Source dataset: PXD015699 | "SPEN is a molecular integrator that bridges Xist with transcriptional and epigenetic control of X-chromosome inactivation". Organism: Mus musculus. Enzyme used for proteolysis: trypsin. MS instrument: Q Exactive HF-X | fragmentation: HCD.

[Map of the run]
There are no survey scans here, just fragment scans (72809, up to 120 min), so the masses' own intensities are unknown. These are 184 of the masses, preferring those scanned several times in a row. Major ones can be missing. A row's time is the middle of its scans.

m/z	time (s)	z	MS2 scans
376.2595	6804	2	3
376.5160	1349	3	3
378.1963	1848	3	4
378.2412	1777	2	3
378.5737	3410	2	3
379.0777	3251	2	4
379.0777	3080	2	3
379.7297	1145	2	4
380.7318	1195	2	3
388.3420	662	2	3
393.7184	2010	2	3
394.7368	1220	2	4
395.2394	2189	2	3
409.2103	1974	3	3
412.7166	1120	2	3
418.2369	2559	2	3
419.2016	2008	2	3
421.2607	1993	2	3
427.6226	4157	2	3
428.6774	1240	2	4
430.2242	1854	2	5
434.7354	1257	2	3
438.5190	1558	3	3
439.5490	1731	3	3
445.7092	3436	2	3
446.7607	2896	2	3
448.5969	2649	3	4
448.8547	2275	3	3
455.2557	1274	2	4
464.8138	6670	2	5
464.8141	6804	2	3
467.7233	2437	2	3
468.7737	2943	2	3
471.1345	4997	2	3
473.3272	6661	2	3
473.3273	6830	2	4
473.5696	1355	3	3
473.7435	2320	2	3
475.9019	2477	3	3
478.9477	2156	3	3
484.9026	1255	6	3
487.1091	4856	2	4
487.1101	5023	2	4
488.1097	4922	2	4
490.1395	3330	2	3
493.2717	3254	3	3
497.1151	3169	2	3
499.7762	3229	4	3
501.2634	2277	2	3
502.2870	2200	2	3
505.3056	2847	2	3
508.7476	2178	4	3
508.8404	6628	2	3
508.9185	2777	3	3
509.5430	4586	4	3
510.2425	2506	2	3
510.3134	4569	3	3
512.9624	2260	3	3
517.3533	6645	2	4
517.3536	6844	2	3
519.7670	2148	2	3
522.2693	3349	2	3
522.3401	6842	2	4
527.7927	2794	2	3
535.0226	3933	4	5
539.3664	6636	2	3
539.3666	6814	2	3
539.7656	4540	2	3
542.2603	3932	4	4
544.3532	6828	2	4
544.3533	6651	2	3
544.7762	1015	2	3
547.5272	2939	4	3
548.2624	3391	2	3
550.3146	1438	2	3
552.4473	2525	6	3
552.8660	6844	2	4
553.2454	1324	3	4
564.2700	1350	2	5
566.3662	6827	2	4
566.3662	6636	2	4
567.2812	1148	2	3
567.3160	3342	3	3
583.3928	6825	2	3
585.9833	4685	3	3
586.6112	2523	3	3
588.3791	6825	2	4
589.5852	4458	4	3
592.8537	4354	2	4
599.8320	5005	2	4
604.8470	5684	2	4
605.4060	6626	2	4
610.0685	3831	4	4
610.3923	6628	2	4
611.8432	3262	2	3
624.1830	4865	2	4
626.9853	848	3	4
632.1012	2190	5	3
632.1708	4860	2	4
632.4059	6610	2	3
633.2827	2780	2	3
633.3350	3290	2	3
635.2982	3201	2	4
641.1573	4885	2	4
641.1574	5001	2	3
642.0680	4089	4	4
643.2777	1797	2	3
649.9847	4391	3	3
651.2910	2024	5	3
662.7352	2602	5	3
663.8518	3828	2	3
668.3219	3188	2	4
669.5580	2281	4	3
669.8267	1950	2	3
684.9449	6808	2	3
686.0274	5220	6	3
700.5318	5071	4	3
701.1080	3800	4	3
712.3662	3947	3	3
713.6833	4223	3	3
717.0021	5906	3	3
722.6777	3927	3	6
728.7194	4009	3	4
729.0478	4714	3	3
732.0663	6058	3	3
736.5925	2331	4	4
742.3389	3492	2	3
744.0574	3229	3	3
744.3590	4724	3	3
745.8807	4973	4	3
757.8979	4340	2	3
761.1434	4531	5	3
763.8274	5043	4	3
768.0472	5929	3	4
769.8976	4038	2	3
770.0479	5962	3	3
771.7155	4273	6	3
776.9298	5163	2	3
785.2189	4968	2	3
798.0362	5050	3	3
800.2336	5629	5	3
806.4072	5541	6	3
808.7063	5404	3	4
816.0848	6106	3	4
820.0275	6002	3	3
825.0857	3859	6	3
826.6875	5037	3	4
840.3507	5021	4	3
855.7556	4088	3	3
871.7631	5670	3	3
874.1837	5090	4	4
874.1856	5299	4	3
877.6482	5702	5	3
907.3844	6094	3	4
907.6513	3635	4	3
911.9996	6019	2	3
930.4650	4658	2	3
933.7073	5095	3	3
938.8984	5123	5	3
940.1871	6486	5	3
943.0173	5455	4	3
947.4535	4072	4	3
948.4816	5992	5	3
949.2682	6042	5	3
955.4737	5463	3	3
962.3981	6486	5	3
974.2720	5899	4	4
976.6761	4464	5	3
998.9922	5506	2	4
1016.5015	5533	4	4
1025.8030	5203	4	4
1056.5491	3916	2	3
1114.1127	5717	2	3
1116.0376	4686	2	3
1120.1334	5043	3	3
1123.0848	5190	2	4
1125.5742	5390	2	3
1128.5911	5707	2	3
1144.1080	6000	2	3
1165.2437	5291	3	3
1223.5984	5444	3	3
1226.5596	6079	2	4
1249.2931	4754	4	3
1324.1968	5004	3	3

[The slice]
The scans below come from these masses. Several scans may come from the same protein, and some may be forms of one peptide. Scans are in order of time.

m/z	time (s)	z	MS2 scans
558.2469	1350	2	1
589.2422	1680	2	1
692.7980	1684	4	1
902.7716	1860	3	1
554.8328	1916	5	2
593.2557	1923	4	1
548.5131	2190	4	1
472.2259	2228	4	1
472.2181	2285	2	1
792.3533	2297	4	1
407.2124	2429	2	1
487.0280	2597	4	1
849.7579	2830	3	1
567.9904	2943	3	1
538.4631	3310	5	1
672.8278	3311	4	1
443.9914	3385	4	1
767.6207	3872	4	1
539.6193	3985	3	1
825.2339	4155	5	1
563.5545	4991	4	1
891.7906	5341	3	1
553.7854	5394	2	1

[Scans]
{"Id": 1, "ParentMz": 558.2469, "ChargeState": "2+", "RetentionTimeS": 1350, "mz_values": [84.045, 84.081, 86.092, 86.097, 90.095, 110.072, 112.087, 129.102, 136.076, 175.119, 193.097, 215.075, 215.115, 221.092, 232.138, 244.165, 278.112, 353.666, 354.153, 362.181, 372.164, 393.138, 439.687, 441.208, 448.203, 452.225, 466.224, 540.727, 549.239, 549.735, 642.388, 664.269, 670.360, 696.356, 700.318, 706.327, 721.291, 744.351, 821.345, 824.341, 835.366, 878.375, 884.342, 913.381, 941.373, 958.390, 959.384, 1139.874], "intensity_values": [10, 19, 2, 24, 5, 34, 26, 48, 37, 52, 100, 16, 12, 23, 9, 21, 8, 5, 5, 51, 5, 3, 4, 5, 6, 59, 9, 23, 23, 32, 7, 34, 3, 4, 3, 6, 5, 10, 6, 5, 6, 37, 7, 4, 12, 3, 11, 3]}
Best candidate: GYGDRDGYGR
Match confidence: high, 99%
Interpreted peaks: Imm-R-NH3 = 112.087, Imm-Y = 136.076, y1 = 175.119, a2 = 193.097, y2-NH3 = 215.115, b2 = 221.092, y2 = 232.138, b3 = 278.112, y6-NH3^2 = 353.666, y6^2 = 362.181, b4 = 393.138, y8-NH3^2 = 439.687, y8^2 = 448.203, y4 = 452.225, b5 = 549.239, precursor-NH3^2 = 549.735, b6 = 664.269, y6-NH3 = 706.327, b7 = 721.291, y7-NH3 = 821.345, y8-NH3 = 878.375, b8 = 884.342, a9 = 913.381, b9 = 941.373

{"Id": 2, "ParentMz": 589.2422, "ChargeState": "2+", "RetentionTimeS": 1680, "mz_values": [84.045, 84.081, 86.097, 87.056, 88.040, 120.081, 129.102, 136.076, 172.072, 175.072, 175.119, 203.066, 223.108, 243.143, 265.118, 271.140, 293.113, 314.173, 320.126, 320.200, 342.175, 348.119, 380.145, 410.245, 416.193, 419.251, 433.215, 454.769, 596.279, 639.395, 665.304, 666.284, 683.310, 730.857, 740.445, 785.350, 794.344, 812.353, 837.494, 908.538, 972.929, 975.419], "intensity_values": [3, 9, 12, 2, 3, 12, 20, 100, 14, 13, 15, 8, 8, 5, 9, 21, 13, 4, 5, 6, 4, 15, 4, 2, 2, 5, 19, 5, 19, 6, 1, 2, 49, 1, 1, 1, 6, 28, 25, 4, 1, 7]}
Best candidate: DSYESYGNSR
Match confidence: high, 99%
Interpreted peaks: Imm-E-H2O = 84.045, Imm-N = 87.056, a1 = 88.040, Imm-Y = 136.076, internal-GN = 172.072, a2 = 175.072, y1 = 175.119, b2 = 203.066, internal-YE-CO = 265.118, internal-YE = 293.113, b3-H2O = 348.119, internal-SYE = 380.145, y4-NH3 = 416.193, y4 = 433.215, y5 = 596.279, y6-H2O = 665.304, y6-NH3 = 666.284, y6 = 683.310, y7-H2O = 794.344, y7 = 812.353, y8 = 975.419

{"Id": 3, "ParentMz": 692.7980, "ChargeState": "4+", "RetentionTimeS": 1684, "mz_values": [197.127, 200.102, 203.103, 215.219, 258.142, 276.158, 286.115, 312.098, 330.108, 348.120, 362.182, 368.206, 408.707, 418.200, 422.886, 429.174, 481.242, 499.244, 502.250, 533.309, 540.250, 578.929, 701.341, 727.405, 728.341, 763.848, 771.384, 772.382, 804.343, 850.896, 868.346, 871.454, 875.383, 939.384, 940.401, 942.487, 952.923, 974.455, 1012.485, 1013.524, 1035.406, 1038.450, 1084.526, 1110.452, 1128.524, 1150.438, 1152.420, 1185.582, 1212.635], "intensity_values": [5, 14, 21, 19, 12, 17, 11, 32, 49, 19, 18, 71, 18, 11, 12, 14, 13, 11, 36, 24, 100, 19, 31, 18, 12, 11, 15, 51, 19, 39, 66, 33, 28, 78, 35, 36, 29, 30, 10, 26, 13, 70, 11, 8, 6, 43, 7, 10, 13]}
Best candidate: DYSHSSSRDDYPSRGYGDRDGYGR
Match confidence: low, 60%
Interpreted peaks: b3-H2O = 348.120, y6^2 = 362.182, y14^3 = 540.250, y13^2 = 728.341, b9 = 1035.406, b10 = 1150.438

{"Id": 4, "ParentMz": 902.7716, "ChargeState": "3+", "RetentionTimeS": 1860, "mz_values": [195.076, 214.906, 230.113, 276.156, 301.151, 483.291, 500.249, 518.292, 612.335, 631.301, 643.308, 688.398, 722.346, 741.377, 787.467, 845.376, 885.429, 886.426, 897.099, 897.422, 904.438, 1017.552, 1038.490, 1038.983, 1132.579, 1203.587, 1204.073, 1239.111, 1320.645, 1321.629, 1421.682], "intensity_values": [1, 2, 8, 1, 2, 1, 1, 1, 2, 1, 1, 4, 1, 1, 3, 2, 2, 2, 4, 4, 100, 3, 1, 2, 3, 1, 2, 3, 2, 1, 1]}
Best candidate: TQASKDRPDATNTGMDTEVGLNKEK
Match confidence: high, 99%
Interpreted peaks: b2 = 230.113, y2 = 276.156, b3 = 301.151, b9^2 = 500.249, y4 = 518.292, b6 = 631.301, b12^2 = 643.308, y6 = 688.398, b14^2 = 722.346, y7 = 787.467, b16^2 = 845.376, precursor-NH3^3 = 897.099, y9 = 1017.552, y19^2 = 1038.490, y19^2 isotope = 1038.983, y10 = 1132.579, y22^2 = 1203.587, y23^2 = 1239.111, y12 = 1320.645, y13 = 1421.682

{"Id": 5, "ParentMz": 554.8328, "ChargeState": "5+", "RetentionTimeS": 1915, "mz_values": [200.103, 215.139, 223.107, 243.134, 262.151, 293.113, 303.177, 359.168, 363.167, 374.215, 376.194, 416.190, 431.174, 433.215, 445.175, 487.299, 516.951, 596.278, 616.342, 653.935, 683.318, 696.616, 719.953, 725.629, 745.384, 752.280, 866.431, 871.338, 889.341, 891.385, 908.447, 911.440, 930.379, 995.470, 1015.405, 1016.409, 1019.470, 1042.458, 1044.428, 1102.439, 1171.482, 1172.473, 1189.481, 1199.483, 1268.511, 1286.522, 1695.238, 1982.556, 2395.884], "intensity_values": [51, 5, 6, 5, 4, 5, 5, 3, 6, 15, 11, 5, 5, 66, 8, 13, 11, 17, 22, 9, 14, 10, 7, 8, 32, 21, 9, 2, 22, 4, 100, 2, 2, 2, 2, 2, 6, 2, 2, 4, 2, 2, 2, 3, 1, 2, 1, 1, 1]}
Best candidate: DRDYSDHPSGGSYRDSYESYGNSR
Match confidence: fairly high, 90%
Interpreted peaks: y2 = 262.151, a3 = 359.168, y3 = 376.194, y4-NH3 = 416.190, y4 = 433.215, b7^2 = 445.175, y5 = 596.278, b18^3 = 696.616, b19^3 = 725.629, b6 = 752.280, b7-H2O = 871.338, b7 = 889.341, b18^2 = 1044.428, y20-NH3^2 = 1102.439

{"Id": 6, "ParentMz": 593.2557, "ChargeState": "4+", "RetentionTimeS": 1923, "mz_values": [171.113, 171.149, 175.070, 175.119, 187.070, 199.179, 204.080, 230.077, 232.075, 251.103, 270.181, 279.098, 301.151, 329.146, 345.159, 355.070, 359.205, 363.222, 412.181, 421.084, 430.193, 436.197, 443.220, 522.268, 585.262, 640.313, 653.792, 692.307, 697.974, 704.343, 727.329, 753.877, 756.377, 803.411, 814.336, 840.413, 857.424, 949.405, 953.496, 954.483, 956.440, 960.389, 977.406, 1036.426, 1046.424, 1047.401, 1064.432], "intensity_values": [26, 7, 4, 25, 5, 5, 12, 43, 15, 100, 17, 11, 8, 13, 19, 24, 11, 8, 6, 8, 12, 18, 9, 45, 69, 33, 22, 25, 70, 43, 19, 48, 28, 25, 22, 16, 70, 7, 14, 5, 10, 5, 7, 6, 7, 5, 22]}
Best candidate: DYTYRDYSHSSSRDDYPSR
Match confidence: fairly high, 90%
Interpreted peaks: internal-SS = 175.070, y1 = 175.119, a2 = 251.103, b2 = 279.098, y3 = 359.205, y11^3 = 436.197, y4 = 522.268, y10^2 = 585.262, y11^2 = 653.792, y17^3 = 697.974, b6 = 814.336, a7 = 949.405, b7 = 977.406, b8-H2O = 1046.424, b8-NH3 = 1047.401, b8 = 1064.432

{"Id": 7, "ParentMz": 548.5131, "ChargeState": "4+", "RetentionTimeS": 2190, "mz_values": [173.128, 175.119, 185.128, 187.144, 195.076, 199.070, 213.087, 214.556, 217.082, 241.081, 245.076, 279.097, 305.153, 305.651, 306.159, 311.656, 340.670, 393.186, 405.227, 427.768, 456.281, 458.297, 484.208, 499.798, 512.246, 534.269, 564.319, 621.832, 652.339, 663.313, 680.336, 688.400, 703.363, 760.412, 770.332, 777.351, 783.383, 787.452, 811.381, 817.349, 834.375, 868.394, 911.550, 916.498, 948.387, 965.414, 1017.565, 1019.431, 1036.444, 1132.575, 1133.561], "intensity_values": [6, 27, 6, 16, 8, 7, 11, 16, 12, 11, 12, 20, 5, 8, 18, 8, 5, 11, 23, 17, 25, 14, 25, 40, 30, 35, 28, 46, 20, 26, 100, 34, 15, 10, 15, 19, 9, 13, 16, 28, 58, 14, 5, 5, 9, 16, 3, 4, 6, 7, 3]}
Against scan 4, the neutral mass is about 515.27 Da lighter. Recurring here: that scan's y6, y7, y9 and y10.
Best candidate: DRPDATNTGMDTEVGLNKEK
Match confidence: fairly high, 90%
Interpreted peaks: b4 = 484.208, y6 = 688.400, b7 = 770.332, y7 = 787.452, y8 = 916.498, y9 = 1017.565, y10 = 1132.575

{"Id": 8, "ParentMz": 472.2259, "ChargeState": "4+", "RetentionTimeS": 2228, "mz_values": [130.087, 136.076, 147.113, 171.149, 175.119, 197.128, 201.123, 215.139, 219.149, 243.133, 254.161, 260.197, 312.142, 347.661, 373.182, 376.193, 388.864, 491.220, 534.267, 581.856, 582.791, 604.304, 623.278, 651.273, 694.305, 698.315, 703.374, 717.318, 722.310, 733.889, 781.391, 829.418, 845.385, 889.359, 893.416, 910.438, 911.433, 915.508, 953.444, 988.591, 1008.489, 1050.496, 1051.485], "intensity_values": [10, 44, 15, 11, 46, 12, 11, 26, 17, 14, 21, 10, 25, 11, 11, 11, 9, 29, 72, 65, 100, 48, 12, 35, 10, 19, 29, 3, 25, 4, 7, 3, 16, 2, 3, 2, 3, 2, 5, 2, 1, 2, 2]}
Best candidate: DTRDYAPPPRDYTYR
Match confidence: fairly high, 90%
Interpreted peaks: Imm-Y = 136.076, y1 = 175.119, internal-PR = 254.161, b3 = 373.182, y9^3 = 388.864, y8^2 = 534.267, y9^2 = 582.791, a5 = 623.278, b5 = 651.273, y5 = 717.318, b6 = 722.310, y7-NH3 = 953.444, y8-NH3 = 1050.496

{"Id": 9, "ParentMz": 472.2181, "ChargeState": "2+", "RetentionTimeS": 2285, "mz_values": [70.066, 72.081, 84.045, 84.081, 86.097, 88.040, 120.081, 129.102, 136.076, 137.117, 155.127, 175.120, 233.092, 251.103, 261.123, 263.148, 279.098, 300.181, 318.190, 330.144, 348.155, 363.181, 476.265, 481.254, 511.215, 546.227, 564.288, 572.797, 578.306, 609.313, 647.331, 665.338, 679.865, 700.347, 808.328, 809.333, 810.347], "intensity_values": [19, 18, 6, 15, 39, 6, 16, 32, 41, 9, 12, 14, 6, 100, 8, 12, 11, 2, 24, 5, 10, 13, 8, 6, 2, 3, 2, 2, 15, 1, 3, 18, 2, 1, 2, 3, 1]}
Best candidate: DYSPYYK[Label:13C(6)15N(2)]
Match confidence: high, 99%
Interpreted peaks: Imm-P = 70.066, a1 = 88.040, Imm-Y = 136.076, y1-H2O = 137.117, y1 = 155.127, a2 = 251.103, internal-PY = 261.123, b2 = 279.098, y2-H2O = 300.181, y2 = 318.190, internal-YSP-H2O = 330.144, internal-YSP = 348.155, y3 = 481.254, internal-YSPY = 511.215, y4 = 578.306, y5-H2O = 647.331, y5 = 665.338

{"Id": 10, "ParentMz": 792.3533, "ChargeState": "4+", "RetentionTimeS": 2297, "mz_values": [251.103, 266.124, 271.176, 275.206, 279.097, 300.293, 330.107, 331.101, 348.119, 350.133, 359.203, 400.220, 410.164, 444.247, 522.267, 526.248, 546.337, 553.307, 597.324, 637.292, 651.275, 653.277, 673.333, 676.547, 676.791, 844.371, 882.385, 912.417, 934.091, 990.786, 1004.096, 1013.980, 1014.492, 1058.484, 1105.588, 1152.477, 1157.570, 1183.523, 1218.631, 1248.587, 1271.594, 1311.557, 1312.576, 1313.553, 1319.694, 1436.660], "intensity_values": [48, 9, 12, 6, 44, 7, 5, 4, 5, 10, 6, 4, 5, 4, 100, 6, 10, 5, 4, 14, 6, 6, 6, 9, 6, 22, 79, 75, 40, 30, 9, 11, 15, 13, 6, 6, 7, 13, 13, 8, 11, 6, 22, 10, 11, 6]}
Compared with scan 6, the neutral mass is about 796.39 Da heavier. The peaks in common include scan 6's b2, y3 and y4.
Best candidate: DYAPPPRDYTYRDYSHSSSRDDYPSR
Match confidence: low, 60%
Interpreted peaks: a2 = 251.103, b2 = 279.097, b3 = 350.133, y3 = 359.203, y4 = 522.267, y5 = 637.292, b22^3 = 882.385, b8 = 912.417, y10-NH3 = 1152.477

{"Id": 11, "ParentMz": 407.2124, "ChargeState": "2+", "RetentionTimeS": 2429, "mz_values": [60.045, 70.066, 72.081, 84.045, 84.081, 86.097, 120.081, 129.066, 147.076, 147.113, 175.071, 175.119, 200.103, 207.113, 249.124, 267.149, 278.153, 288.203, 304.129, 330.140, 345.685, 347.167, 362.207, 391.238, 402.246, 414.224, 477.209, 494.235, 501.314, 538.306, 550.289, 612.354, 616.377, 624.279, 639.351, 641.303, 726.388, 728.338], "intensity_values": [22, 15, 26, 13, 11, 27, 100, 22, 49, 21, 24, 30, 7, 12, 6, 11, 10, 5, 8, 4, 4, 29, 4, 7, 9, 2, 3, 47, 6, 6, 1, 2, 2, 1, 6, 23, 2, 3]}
Best candidate: SSTFLMK
Match confidence: high, 99%
Interpreted peaks: a1 = 60.045, Imm-K-NH3 = 84.081, Imm-L/I = 86.097, Imm-F = 120.081, a2 = 147.076, y1 = 147.113, b2 = 175.071, internal-TF = 249.124, y2 = 278.153, internal-TFL = 362.207, y3 = 391.238, y4 = 538.306, y5 = 639.351, y6 = 726.388
Probably co-isolated: SSFFGDR, 2+, precursor 408.19. Ions: y1 = 175.119, y3 = 347.167, y4 = 494.235, y5 = 641.303, y6 = 728.338

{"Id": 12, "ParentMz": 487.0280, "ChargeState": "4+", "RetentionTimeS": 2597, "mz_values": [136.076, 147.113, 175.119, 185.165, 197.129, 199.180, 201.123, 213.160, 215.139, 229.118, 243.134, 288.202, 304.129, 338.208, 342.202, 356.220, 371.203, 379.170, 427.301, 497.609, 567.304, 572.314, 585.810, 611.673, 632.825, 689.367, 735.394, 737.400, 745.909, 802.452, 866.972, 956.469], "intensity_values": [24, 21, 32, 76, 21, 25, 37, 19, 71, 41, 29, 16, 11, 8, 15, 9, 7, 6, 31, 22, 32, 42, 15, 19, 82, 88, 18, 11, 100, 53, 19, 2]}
Best candidate: IVEILLMKDRETNKSR
Match confidence: fairly high, 90%
Interpreted peaks: y1 = 175.119, a2 = 185.165, internal-VE-CO = 201.123, b2 = 213.160, internal-EI-CO = 215.139, internal-VE = 229.118, internal-EI = 243.134, internal-EIL-H2O = 338.208, b3 = 342.202, internal-EIL = 356.220, y12^3 = 497.609, y9^2 = 567.304, y10^2 = 632.825, y11^2 = 689.367, y12-NH3^2 = 737.400, y12^2 = 745.909, y13^2 = 802.452, y14^2 = 866.972

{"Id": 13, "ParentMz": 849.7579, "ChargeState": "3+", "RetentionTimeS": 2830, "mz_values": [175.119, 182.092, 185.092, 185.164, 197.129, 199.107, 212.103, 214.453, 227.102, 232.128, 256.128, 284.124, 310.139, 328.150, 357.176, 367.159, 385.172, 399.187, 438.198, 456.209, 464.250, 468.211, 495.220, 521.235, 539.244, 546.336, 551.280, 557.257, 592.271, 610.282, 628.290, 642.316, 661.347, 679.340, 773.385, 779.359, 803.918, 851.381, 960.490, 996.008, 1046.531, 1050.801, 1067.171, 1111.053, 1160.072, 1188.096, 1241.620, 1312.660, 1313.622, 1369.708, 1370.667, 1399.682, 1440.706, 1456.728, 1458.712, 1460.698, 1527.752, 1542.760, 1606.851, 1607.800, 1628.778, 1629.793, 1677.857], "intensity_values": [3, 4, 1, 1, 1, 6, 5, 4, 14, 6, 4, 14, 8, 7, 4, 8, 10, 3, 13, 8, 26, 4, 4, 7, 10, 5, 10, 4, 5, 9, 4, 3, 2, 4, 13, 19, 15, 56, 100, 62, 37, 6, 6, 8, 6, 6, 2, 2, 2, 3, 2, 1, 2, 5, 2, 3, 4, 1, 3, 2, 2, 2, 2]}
Best candidate: ATGPETAGGGAAGGGGGYRPIIQSPGYK
Match confidence: fairly high, 90%
Interpreted peaks: internal-SP = 185.092, internal-PE-CO = 199.107, b3-H2O = 212.103, internal-PE = 227.102, internal-TGP = 256.128, internal-GPE = 284.124, internal-PET-H2O = 310.139, internal-PET = 328.150, internal-TGPE = 385.172, internal-PETA = 399.187, b5-H2O = 438.198, b5 = 456.209, y4 = 464.250, b6-H2O = 539.244, y5 = 551.280, b6 = 557.257, b7-H2O = 610.282, b7 = 628.290, y6 = 679.340, y25^3 = 773.385, y16^2 = 803.918, y21^2 = 960.490, y22^2 = 996.008, y23^2 = 1046.531, y24^2 = 1111.053, y26^2 = 1188.096, y17 = 1677.857

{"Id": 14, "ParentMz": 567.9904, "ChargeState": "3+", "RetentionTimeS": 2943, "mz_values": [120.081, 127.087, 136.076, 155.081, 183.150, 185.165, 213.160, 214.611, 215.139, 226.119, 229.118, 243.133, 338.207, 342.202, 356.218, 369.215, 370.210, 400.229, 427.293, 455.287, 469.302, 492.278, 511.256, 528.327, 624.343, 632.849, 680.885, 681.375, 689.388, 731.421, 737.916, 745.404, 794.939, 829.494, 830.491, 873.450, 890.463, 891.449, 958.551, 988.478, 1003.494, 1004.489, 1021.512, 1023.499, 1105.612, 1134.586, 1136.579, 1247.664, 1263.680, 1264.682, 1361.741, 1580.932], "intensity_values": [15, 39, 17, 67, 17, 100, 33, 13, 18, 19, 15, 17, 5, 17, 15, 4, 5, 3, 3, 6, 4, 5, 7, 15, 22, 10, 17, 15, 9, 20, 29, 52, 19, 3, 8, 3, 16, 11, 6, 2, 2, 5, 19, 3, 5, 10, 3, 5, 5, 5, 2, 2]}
Compared with scan 12, the neutral mass is about 243.13 Da lighter. Shared peaks include that scan's b2 and b3. Moved by the same mass, divided by the ion's charge: that scan's y10^2 to 511.256 (y8^2 here), y12^2 to 624.343 (y10^2 here), y13^2 to 680.885 (y11^2 here), y14^2 to 745.404 (y12^2 here).
Best candidate: IVEILLMKDRETNK
Match confidence: high, 99%
Interpreted peaks: a2 = 185.165, b2 = 213.160, internal-EI-CO = 215.139, internal-VE = 229.118, internal-EI = 243.133, internal-EIL-H2O = 338.207, b3 = 342.202, internal-EIL = 356.218, internal-KDR = 400.229, a4 = 427.293, b4 = 455.287, internal-EILL = 469.302, y8^2 = 511.256, y10^2 = 624.343, y11^2 = 680.885, y12^2 = 745.404, y13^2 = 794.939, y7-NH3 = 873.450, y7 = 890.463, y8-H2O = 1003.494, y8-NH3 = 1004.489, y8 = 1021.512, y9 = 1134.586, y10 = 1247.664

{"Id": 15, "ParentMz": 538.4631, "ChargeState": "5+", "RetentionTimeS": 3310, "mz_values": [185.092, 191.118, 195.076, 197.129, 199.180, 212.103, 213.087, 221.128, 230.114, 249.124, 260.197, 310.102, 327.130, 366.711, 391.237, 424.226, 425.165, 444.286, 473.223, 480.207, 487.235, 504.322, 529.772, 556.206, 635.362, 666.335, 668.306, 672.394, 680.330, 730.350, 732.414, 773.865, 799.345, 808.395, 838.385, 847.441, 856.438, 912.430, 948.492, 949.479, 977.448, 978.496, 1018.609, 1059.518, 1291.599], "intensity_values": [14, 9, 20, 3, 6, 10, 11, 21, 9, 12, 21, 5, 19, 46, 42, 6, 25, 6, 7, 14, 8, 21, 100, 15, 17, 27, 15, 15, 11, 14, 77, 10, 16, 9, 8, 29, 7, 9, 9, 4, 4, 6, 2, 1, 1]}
Best candidate: SRGFAFVTFESPADAKDAARDMNGK
Match confidence: fairly high, 90%
Interpreted peaks: y14^3 = 487.235, b6 = 666.335, y14^2 = 730.350, y15^2 = 773.865, y16^2 = 838.385, y9 = 977.448, y12 = 1291.599
Probably co-isolated: QTDPMIMLK, 2+, precursor 538.78. Ions: b2 = 230.114, y2 = 260.197, y3 = 391.237, y4 = 504.322, y5 = 635.362, y6 = 732.414, y7 = 847.441, y8 = 948.492

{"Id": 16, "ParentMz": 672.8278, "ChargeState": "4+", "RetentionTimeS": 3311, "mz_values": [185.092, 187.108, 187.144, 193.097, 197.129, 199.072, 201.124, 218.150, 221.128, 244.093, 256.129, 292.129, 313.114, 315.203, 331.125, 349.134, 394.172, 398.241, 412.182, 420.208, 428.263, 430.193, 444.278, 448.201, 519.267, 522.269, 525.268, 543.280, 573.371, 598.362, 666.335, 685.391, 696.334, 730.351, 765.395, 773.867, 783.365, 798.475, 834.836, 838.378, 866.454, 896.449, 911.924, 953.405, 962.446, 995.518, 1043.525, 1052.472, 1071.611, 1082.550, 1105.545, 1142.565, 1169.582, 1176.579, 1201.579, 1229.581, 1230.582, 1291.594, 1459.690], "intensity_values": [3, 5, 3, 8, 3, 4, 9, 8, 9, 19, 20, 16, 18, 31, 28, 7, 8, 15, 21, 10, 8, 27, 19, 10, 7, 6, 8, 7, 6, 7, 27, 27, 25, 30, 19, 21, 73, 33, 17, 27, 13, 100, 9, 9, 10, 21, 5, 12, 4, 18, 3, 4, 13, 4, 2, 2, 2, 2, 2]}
The same neutral mass as scan 15, in a different charge state and at about the same time. Recurring here: scan 15's b6, y12, y14^2, y15^2 and y16^2.
Best candidate: SRGFAFVTFESPADAKDAARDMNGK
Match confidence: fairly high, 90%
Interpreted peaks: y2-NH3 = 187.108, internal-SPA = 256.129, internal-DAKD = 430.193, b5 = 519.267, b6 = 666.335, y14^2 = 730.351, b7 = 765.395, y15^2 = 773.867, b15-H2O^2 = 783.365, y16^2 = 838.378, b8 = 866.454, y17^2 = 911.924, y18^2 = 962.446, b9-H2O = 995.518, y10 = 1105.545, b10 = 1142.565, y11 = 1176.579, b11 = 1229.581, b11 isotope = 1230.582, y12 = 1291.594, y14 = 1459.690

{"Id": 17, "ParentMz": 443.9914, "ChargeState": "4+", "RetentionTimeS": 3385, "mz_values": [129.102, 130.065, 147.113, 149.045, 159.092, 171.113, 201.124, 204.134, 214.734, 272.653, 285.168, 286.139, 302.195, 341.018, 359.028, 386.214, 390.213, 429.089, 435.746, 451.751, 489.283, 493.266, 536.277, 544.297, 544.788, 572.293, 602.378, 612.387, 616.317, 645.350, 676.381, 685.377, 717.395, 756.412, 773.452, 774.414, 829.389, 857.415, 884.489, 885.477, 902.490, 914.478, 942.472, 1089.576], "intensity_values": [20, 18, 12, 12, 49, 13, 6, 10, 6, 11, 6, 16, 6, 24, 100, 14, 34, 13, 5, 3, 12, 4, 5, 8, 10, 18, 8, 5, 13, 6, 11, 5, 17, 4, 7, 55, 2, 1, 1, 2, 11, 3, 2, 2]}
Best candidate: RQTWLWEEDRILK
Match confidence: high, 99%
Interpreted peaks: y1-H2O = 129.102, y1 = 147.113, Imm-W = 159.092, b2 = 285.168, b3 = 386.214, y7^2 = 451.751, y8-NH3^2 = 536.277, a4 = 544.297, y8^2 = 544.788, b4 = 572.293, b5 = 685.377, y6 = 773.452, y7-H2O = 884.489, y7 = 902.490

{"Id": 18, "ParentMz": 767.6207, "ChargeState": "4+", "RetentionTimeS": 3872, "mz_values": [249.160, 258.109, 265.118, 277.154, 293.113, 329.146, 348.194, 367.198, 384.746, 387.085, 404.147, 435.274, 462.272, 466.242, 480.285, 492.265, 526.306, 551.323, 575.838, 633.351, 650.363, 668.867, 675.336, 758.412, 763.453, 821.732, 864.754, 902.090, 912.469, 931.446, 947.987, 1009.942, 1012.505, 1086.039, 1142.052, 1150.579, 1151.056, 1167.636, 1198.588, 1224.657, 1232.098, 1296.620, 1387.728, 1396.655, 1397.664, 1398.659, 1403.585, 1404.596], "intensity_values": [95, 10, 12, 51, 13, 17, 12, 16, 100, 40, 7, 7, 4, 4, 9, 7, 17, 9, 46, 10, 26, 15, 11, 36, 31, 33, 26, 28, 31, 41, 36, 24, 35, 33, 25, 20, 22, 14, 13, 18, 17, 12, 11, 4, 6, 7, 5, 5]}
Best candidate: LYAQEYEFEADEDKADVPADIRLNPR
Match confidence: high, 99%
Interpreted peaks: a2 = 249.160, internal-QE = 258.109, internal-EY-CO = 265.118, b2 = 277.154, internal-EY = 293.113, internal-AQE = 329.146, b3 = 348.194, y6^2 = 384.746, y9^2 = 526.306, y10^2 = 575.838, y11^2 = 633.351, y12^2 = 668.867, y18^3 = 675.336, y21^3 = 821.732, y22^3 = 864.754, y16^2 = 912.469, y17^2 = 947.987, y18^2 = 1012.505, y19^2 = 1086.039, y20-NH3^2 = 1142.052, y20^2 = 1150.579, y21^2 = 1232.098, y22^2 = 1296.620, b24^2 = 1398.659

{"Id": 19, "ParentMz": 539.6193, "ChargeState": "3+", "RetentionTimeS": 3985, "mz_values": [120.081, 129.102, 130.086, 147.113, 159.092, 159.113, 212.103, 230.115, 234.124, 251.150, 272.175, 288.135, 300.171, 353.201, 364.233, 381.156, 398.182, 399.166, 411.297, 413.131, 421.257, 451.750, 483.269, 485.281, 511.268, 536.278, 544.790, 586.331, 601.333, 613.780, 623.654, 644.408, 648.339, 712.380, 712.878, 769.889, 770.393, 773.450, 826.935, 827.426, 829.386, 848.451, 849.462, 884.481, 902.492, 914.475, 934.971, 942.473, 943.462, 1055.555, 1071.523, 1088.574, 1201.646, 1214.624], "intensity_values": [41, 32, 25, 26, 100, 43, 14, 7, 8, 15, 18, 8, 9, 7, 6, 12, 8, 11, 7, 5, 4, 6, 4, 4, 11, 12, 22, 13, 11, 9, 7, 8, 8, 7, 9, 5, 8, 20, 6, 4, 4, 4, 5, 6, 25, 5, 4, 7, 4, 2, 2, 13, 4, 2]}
Against scan 17, this peptide measures about 156.10 Da lighter. Recurring here: that scan's y1, y6, y7, y7^2 and y8^2. Shifted by that mass: scan 17's b3 to 230.115 (b2 here).
Best candidate: QTWLWEEDRILK
Match confidence: high, 99%
Interpreted peaks: y1-H2O = 129.102, y1-NH3 = 130.086, y1 = 147.113, Imm-W = 159.092, b2-H2O = 212.103, b2 = 230.115, internal-WL-CO = 272.175, internal-TW = 288.135, internal-WL = 300.171, b3-H2O = 398.182, b3-NH3 = 399.166, y7^2 = 451.750, b4-H2O = 511.268, y8-NH3^2 = 536.278, y8^2 = 544.790, y9^2 = 601.333, b9-H2O^2 = 613.780, y5 = 644.408, y6 = 773.450, y7-H2O = 884.481, y7 = 902.492, y8 = 1088.574, y9 = 1201.646

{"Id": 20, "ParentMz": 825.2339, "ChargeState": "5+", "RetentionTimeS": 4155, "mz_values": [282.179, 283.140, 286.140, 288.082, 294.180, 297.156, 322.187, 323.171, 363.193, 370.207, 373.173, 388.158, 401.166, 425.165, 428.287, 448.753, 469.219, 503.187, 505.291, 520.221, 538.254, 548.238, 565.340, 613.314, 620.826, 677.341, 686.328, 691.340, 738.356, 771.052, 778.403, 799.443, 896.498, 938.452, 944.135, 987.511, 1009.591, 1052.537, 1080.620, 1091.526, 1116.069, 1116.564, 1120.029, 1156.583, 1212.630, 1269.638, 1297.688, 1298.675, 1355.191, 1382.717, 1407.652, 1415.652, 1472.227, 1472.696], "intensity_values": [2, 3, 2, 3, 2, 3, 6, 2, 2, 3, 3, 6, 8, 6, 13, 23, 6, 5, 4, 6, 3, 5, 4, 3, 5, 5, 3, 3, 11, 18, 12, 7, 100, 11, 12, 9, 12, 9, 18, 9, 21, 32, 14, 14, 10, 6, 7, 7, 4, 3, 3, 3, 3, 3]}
Best candidate: NGSFNPAISNIFKPTSQHYRNPSSNALVALPSFHPALK
Match confidence: fairly high, 90%
Interpreted peaks: internal-PAI = 282.179, internal-NPA = 283.140, internal-PTS = 286.140, b4-H2O = 388.158, y4 = 428.287, y8^2 = 448.753, internal-PSFH = 469.219, b5-NH3 = 503.187, y9^2 = 505.291, b5 = 520.221, y5 = 565.340, y7 = 799.443, y8 = 896.498, b26^3 = 944.135, y9 = 1009.591, b19^2 = 1052.537, y10 = 1080.620, b27^2 = 1472.227

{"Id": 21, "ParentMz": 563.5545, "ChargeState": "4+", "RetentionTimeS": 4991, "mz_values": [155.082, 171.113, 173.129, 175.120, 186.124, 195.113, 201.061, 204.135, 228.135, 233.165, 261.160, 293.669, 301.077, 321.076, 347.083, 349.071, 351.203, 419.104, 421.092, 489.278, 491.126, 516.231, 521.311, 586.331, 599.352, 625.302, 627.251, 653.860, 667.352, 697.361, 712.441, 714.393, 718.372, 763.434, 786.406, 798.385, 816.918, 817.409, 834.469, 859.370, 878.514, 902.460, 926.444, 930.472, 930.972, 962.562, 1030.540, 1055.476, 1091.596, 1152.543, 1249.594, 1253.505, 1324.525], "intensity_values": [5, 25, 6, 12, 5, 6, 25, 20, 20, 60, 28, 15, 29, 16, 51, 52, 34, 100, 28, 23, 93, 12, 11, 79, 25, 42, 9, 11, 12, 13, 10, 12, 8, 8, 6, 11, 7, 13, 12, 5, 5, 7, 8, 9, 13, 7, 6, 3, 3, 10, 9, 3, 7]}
Best candidate: LFIGGLNTETNEKALEAVFGK
Match confidence: high, 99%
Interpreted peaks: y2-H2O = 186.124, y2 = 204.135, internal-IGG = 228.135, a2 = 233.165, b2 = 261.160, y3 = 351.203, y5 = 521.311, y12^2 = 653.860, y13^2 = 718.372, y7 = 763.434, y15-H2O^2 = 816.918, y15-NH3^2 = 817.409, y8 = 834.469, y17-NH3^2 = 902.460, y18-H2O^2 = 930.472, y18-NH3^2 = 930.972, y9 = 962.562, y10 = 1091.596

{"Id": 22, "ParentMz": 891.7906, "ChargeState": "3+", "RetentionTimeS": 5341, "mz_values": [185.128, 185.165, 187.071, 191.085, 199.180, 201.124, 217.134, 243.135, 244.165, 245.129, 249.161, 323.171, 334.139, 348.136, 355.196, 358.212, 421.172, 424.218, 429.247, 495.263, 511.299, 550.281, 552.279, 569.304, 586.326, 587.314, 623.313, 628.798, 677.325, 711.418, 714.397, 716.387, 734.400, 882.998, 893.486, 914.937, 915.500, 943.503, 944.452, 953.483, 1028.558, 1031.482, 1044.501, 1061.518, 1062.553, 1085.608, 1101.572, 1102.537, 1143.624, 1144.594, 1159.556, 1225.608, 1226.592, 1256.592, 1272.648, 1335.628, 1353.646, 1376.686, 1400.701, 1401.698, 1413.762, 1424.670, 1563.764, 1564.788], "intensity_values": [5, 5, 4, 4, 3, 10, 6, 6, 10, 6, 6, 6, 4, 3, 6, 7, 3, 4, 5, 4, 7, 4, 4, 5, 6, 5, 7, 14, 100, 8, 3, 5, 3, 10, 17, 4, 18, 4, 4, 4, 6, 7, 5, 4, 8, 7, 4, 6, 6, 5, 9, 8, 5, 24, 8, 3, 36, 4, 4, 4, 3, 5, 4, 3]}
Best candidate: YLSSVLASAPFLAPPGASSYAAGAGGYK
Match confidence: fairly high, 90%
Interpreted peaks: internal-LA = 185.128, internal-LS = 201.124, internal-PF-CO = 217.134, internal-PF = 245.129, a2 = 249.161, internal-APPG = 323.171, internal-PFL = 358.212, y4 = 424.218, internal-APFL = 429.247, y5 = 495.263, b5 = 550.281, y6 = 552.279, y7 = 623.313, y14^2 = 628.798, y15^2 = 677.325, b7-H2O = 716.387, b7 = 734.400, y10 = 944.452, y11 = 1031.482, y23^2 = 1062.553, y12 = 1102.537, y13 = 1159.556, y14 = 1256.592, y15-H2O = 1335.628, y15 = 1353.646, y16 = 1424.670
Probably co-isolated: MSFGEIEEDAYQEDLGFSLGHLGK, 3+, precursor 891.41. Ions: y5 = 511.299, y7 = 711.418, y9 = 915.500, y11 = 1143.624

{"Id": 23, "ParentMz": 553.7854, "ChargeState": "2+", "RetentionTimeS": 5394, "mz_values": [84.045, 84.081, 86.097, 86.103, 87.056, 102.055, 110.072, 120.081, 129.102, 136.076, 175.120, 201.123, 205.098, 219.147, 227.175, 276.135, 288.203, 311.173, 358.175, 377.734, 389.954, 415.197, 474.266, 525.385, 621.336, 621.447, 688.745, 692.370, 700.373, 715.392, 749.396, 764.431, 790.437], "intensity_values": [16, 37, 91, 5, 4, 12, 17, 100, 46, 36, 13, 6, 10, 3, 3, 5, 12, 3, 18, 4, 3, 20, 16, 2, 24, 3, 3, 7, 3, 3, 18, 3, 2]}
Best candidate: [Gln->pyro-Glu]-QVFGAFGEIR
Match confidence: high, 99%
Interpreted peaks: a1 = 84.045, Imm-L/I = 86.097, Imm-E = 102.055, Imm-F = 120.081, y1 = 175.120, internal-FG = 205.098, internal-FGA = 276.135, y2 = 288.203, y5^2 = 311.173, b3 = 358.175, b4 = 415.197, y4 = 474.266, y5 = 621.336, y6 = 692.370, y7 = 749.396

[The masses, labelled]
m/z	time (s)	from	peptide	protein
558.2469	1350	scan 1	GYGDRDGYGR	Rbmxl1
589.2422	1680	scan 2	DSYESYGNSR	Rbmxl1 (or a close relative)
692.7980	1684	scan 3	DYSHSSSRDDYPSRGYGDRDGYGR (uncertain)	Rbmxl1, if the peptide is right
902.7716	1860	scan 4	TQASKDRPDATNTGMDTEVGLNKEK	Terf1
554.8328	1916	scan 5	DRDYSDHPSGGSYRDSYESYGNSR	Rbmxl1 (or a close relative)
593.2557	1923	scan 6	DYTYRDYSHSSSRDDYPSR	Rbmxl1
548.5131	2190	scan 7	DRPDATNTGMDTEVGLNKEK	Terf1
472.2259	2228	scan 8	DTRDYAPPPRDYTYR	Rbmxl1 (or a close relative)
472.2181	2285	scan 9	DYSPYYK[Label:13C(6)15N(2)]	-
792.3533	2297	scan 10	DYAPPPRDYTYRDYSHSSSRDDYPSR (uncertain)	Rbmxl1, if the peptide is right
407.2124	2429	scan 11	SSTFLMK	Terf1
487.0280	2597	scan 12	IVEILLMKDRETNKSR	Rbmxl1
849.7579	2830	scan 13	ATGPETAGGGAAGGGGGYRPIIQSPGYK	Prr12
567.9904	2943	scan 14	IVEILLMKDRETNK	Rbmxl1
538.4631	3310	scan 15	SRGFAFVTFESPADAKDAARDMNGK	Rbmxl1 (or a close relative)
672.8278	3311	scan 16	SRGFAFVTFESPADAKDAARDMNGK	Rbmxl1 (or a close relative)
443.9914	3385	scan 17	RQTWLWEEDRILK	Terf1
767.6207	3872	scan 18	LYAQEYEFEADEDKADVPADIRLNPR	Prr12
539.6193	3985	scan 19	QTWLWEEDRILK	Terf1
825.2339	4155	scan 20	NGSFNPAISNIFKPTSQHYRNPSSNALVALPSFHPALK	Znf280c
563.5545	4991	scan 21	LFIGGLNTETNEKALEAVFGK	Rbmxl1 (or a close relative)
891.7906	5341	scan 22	YLSSVLASAPFLAPPGASSYAAGAGGYK	Prr12
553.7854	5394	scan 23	[Gln->pyro-Glu]-QVFGAFGEIR	Akap17a

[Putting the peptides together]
- Scans 1, 2, 5, 6, 8, 12, 14, 15, 16 and 21: 9 peptides of RNA binding motif protein, X-linked-like-1 (Rbmxl1, Q91VM5). These scans cover residues 10-30, 34-72 and 227-289 of its 388 residues. 5 of the peptides could also come from a close relative. Scans 3 and 10 may belong here too.
- Scans 4, 7, 11, 17 and 19: 5 peptides of Telomeric repeat-binding factor 1 (Terf1, P70371). These scans cover residues 239-245, 258-282 and 367-379 of its 421 residues.
- Scans 13, 18 and 22: 3 peptides of Proline-rich protein 12 (Prr12, E9PYL2). These scans cover residues 360-387, 586-613 and 1087-1112 of its 2035 residues.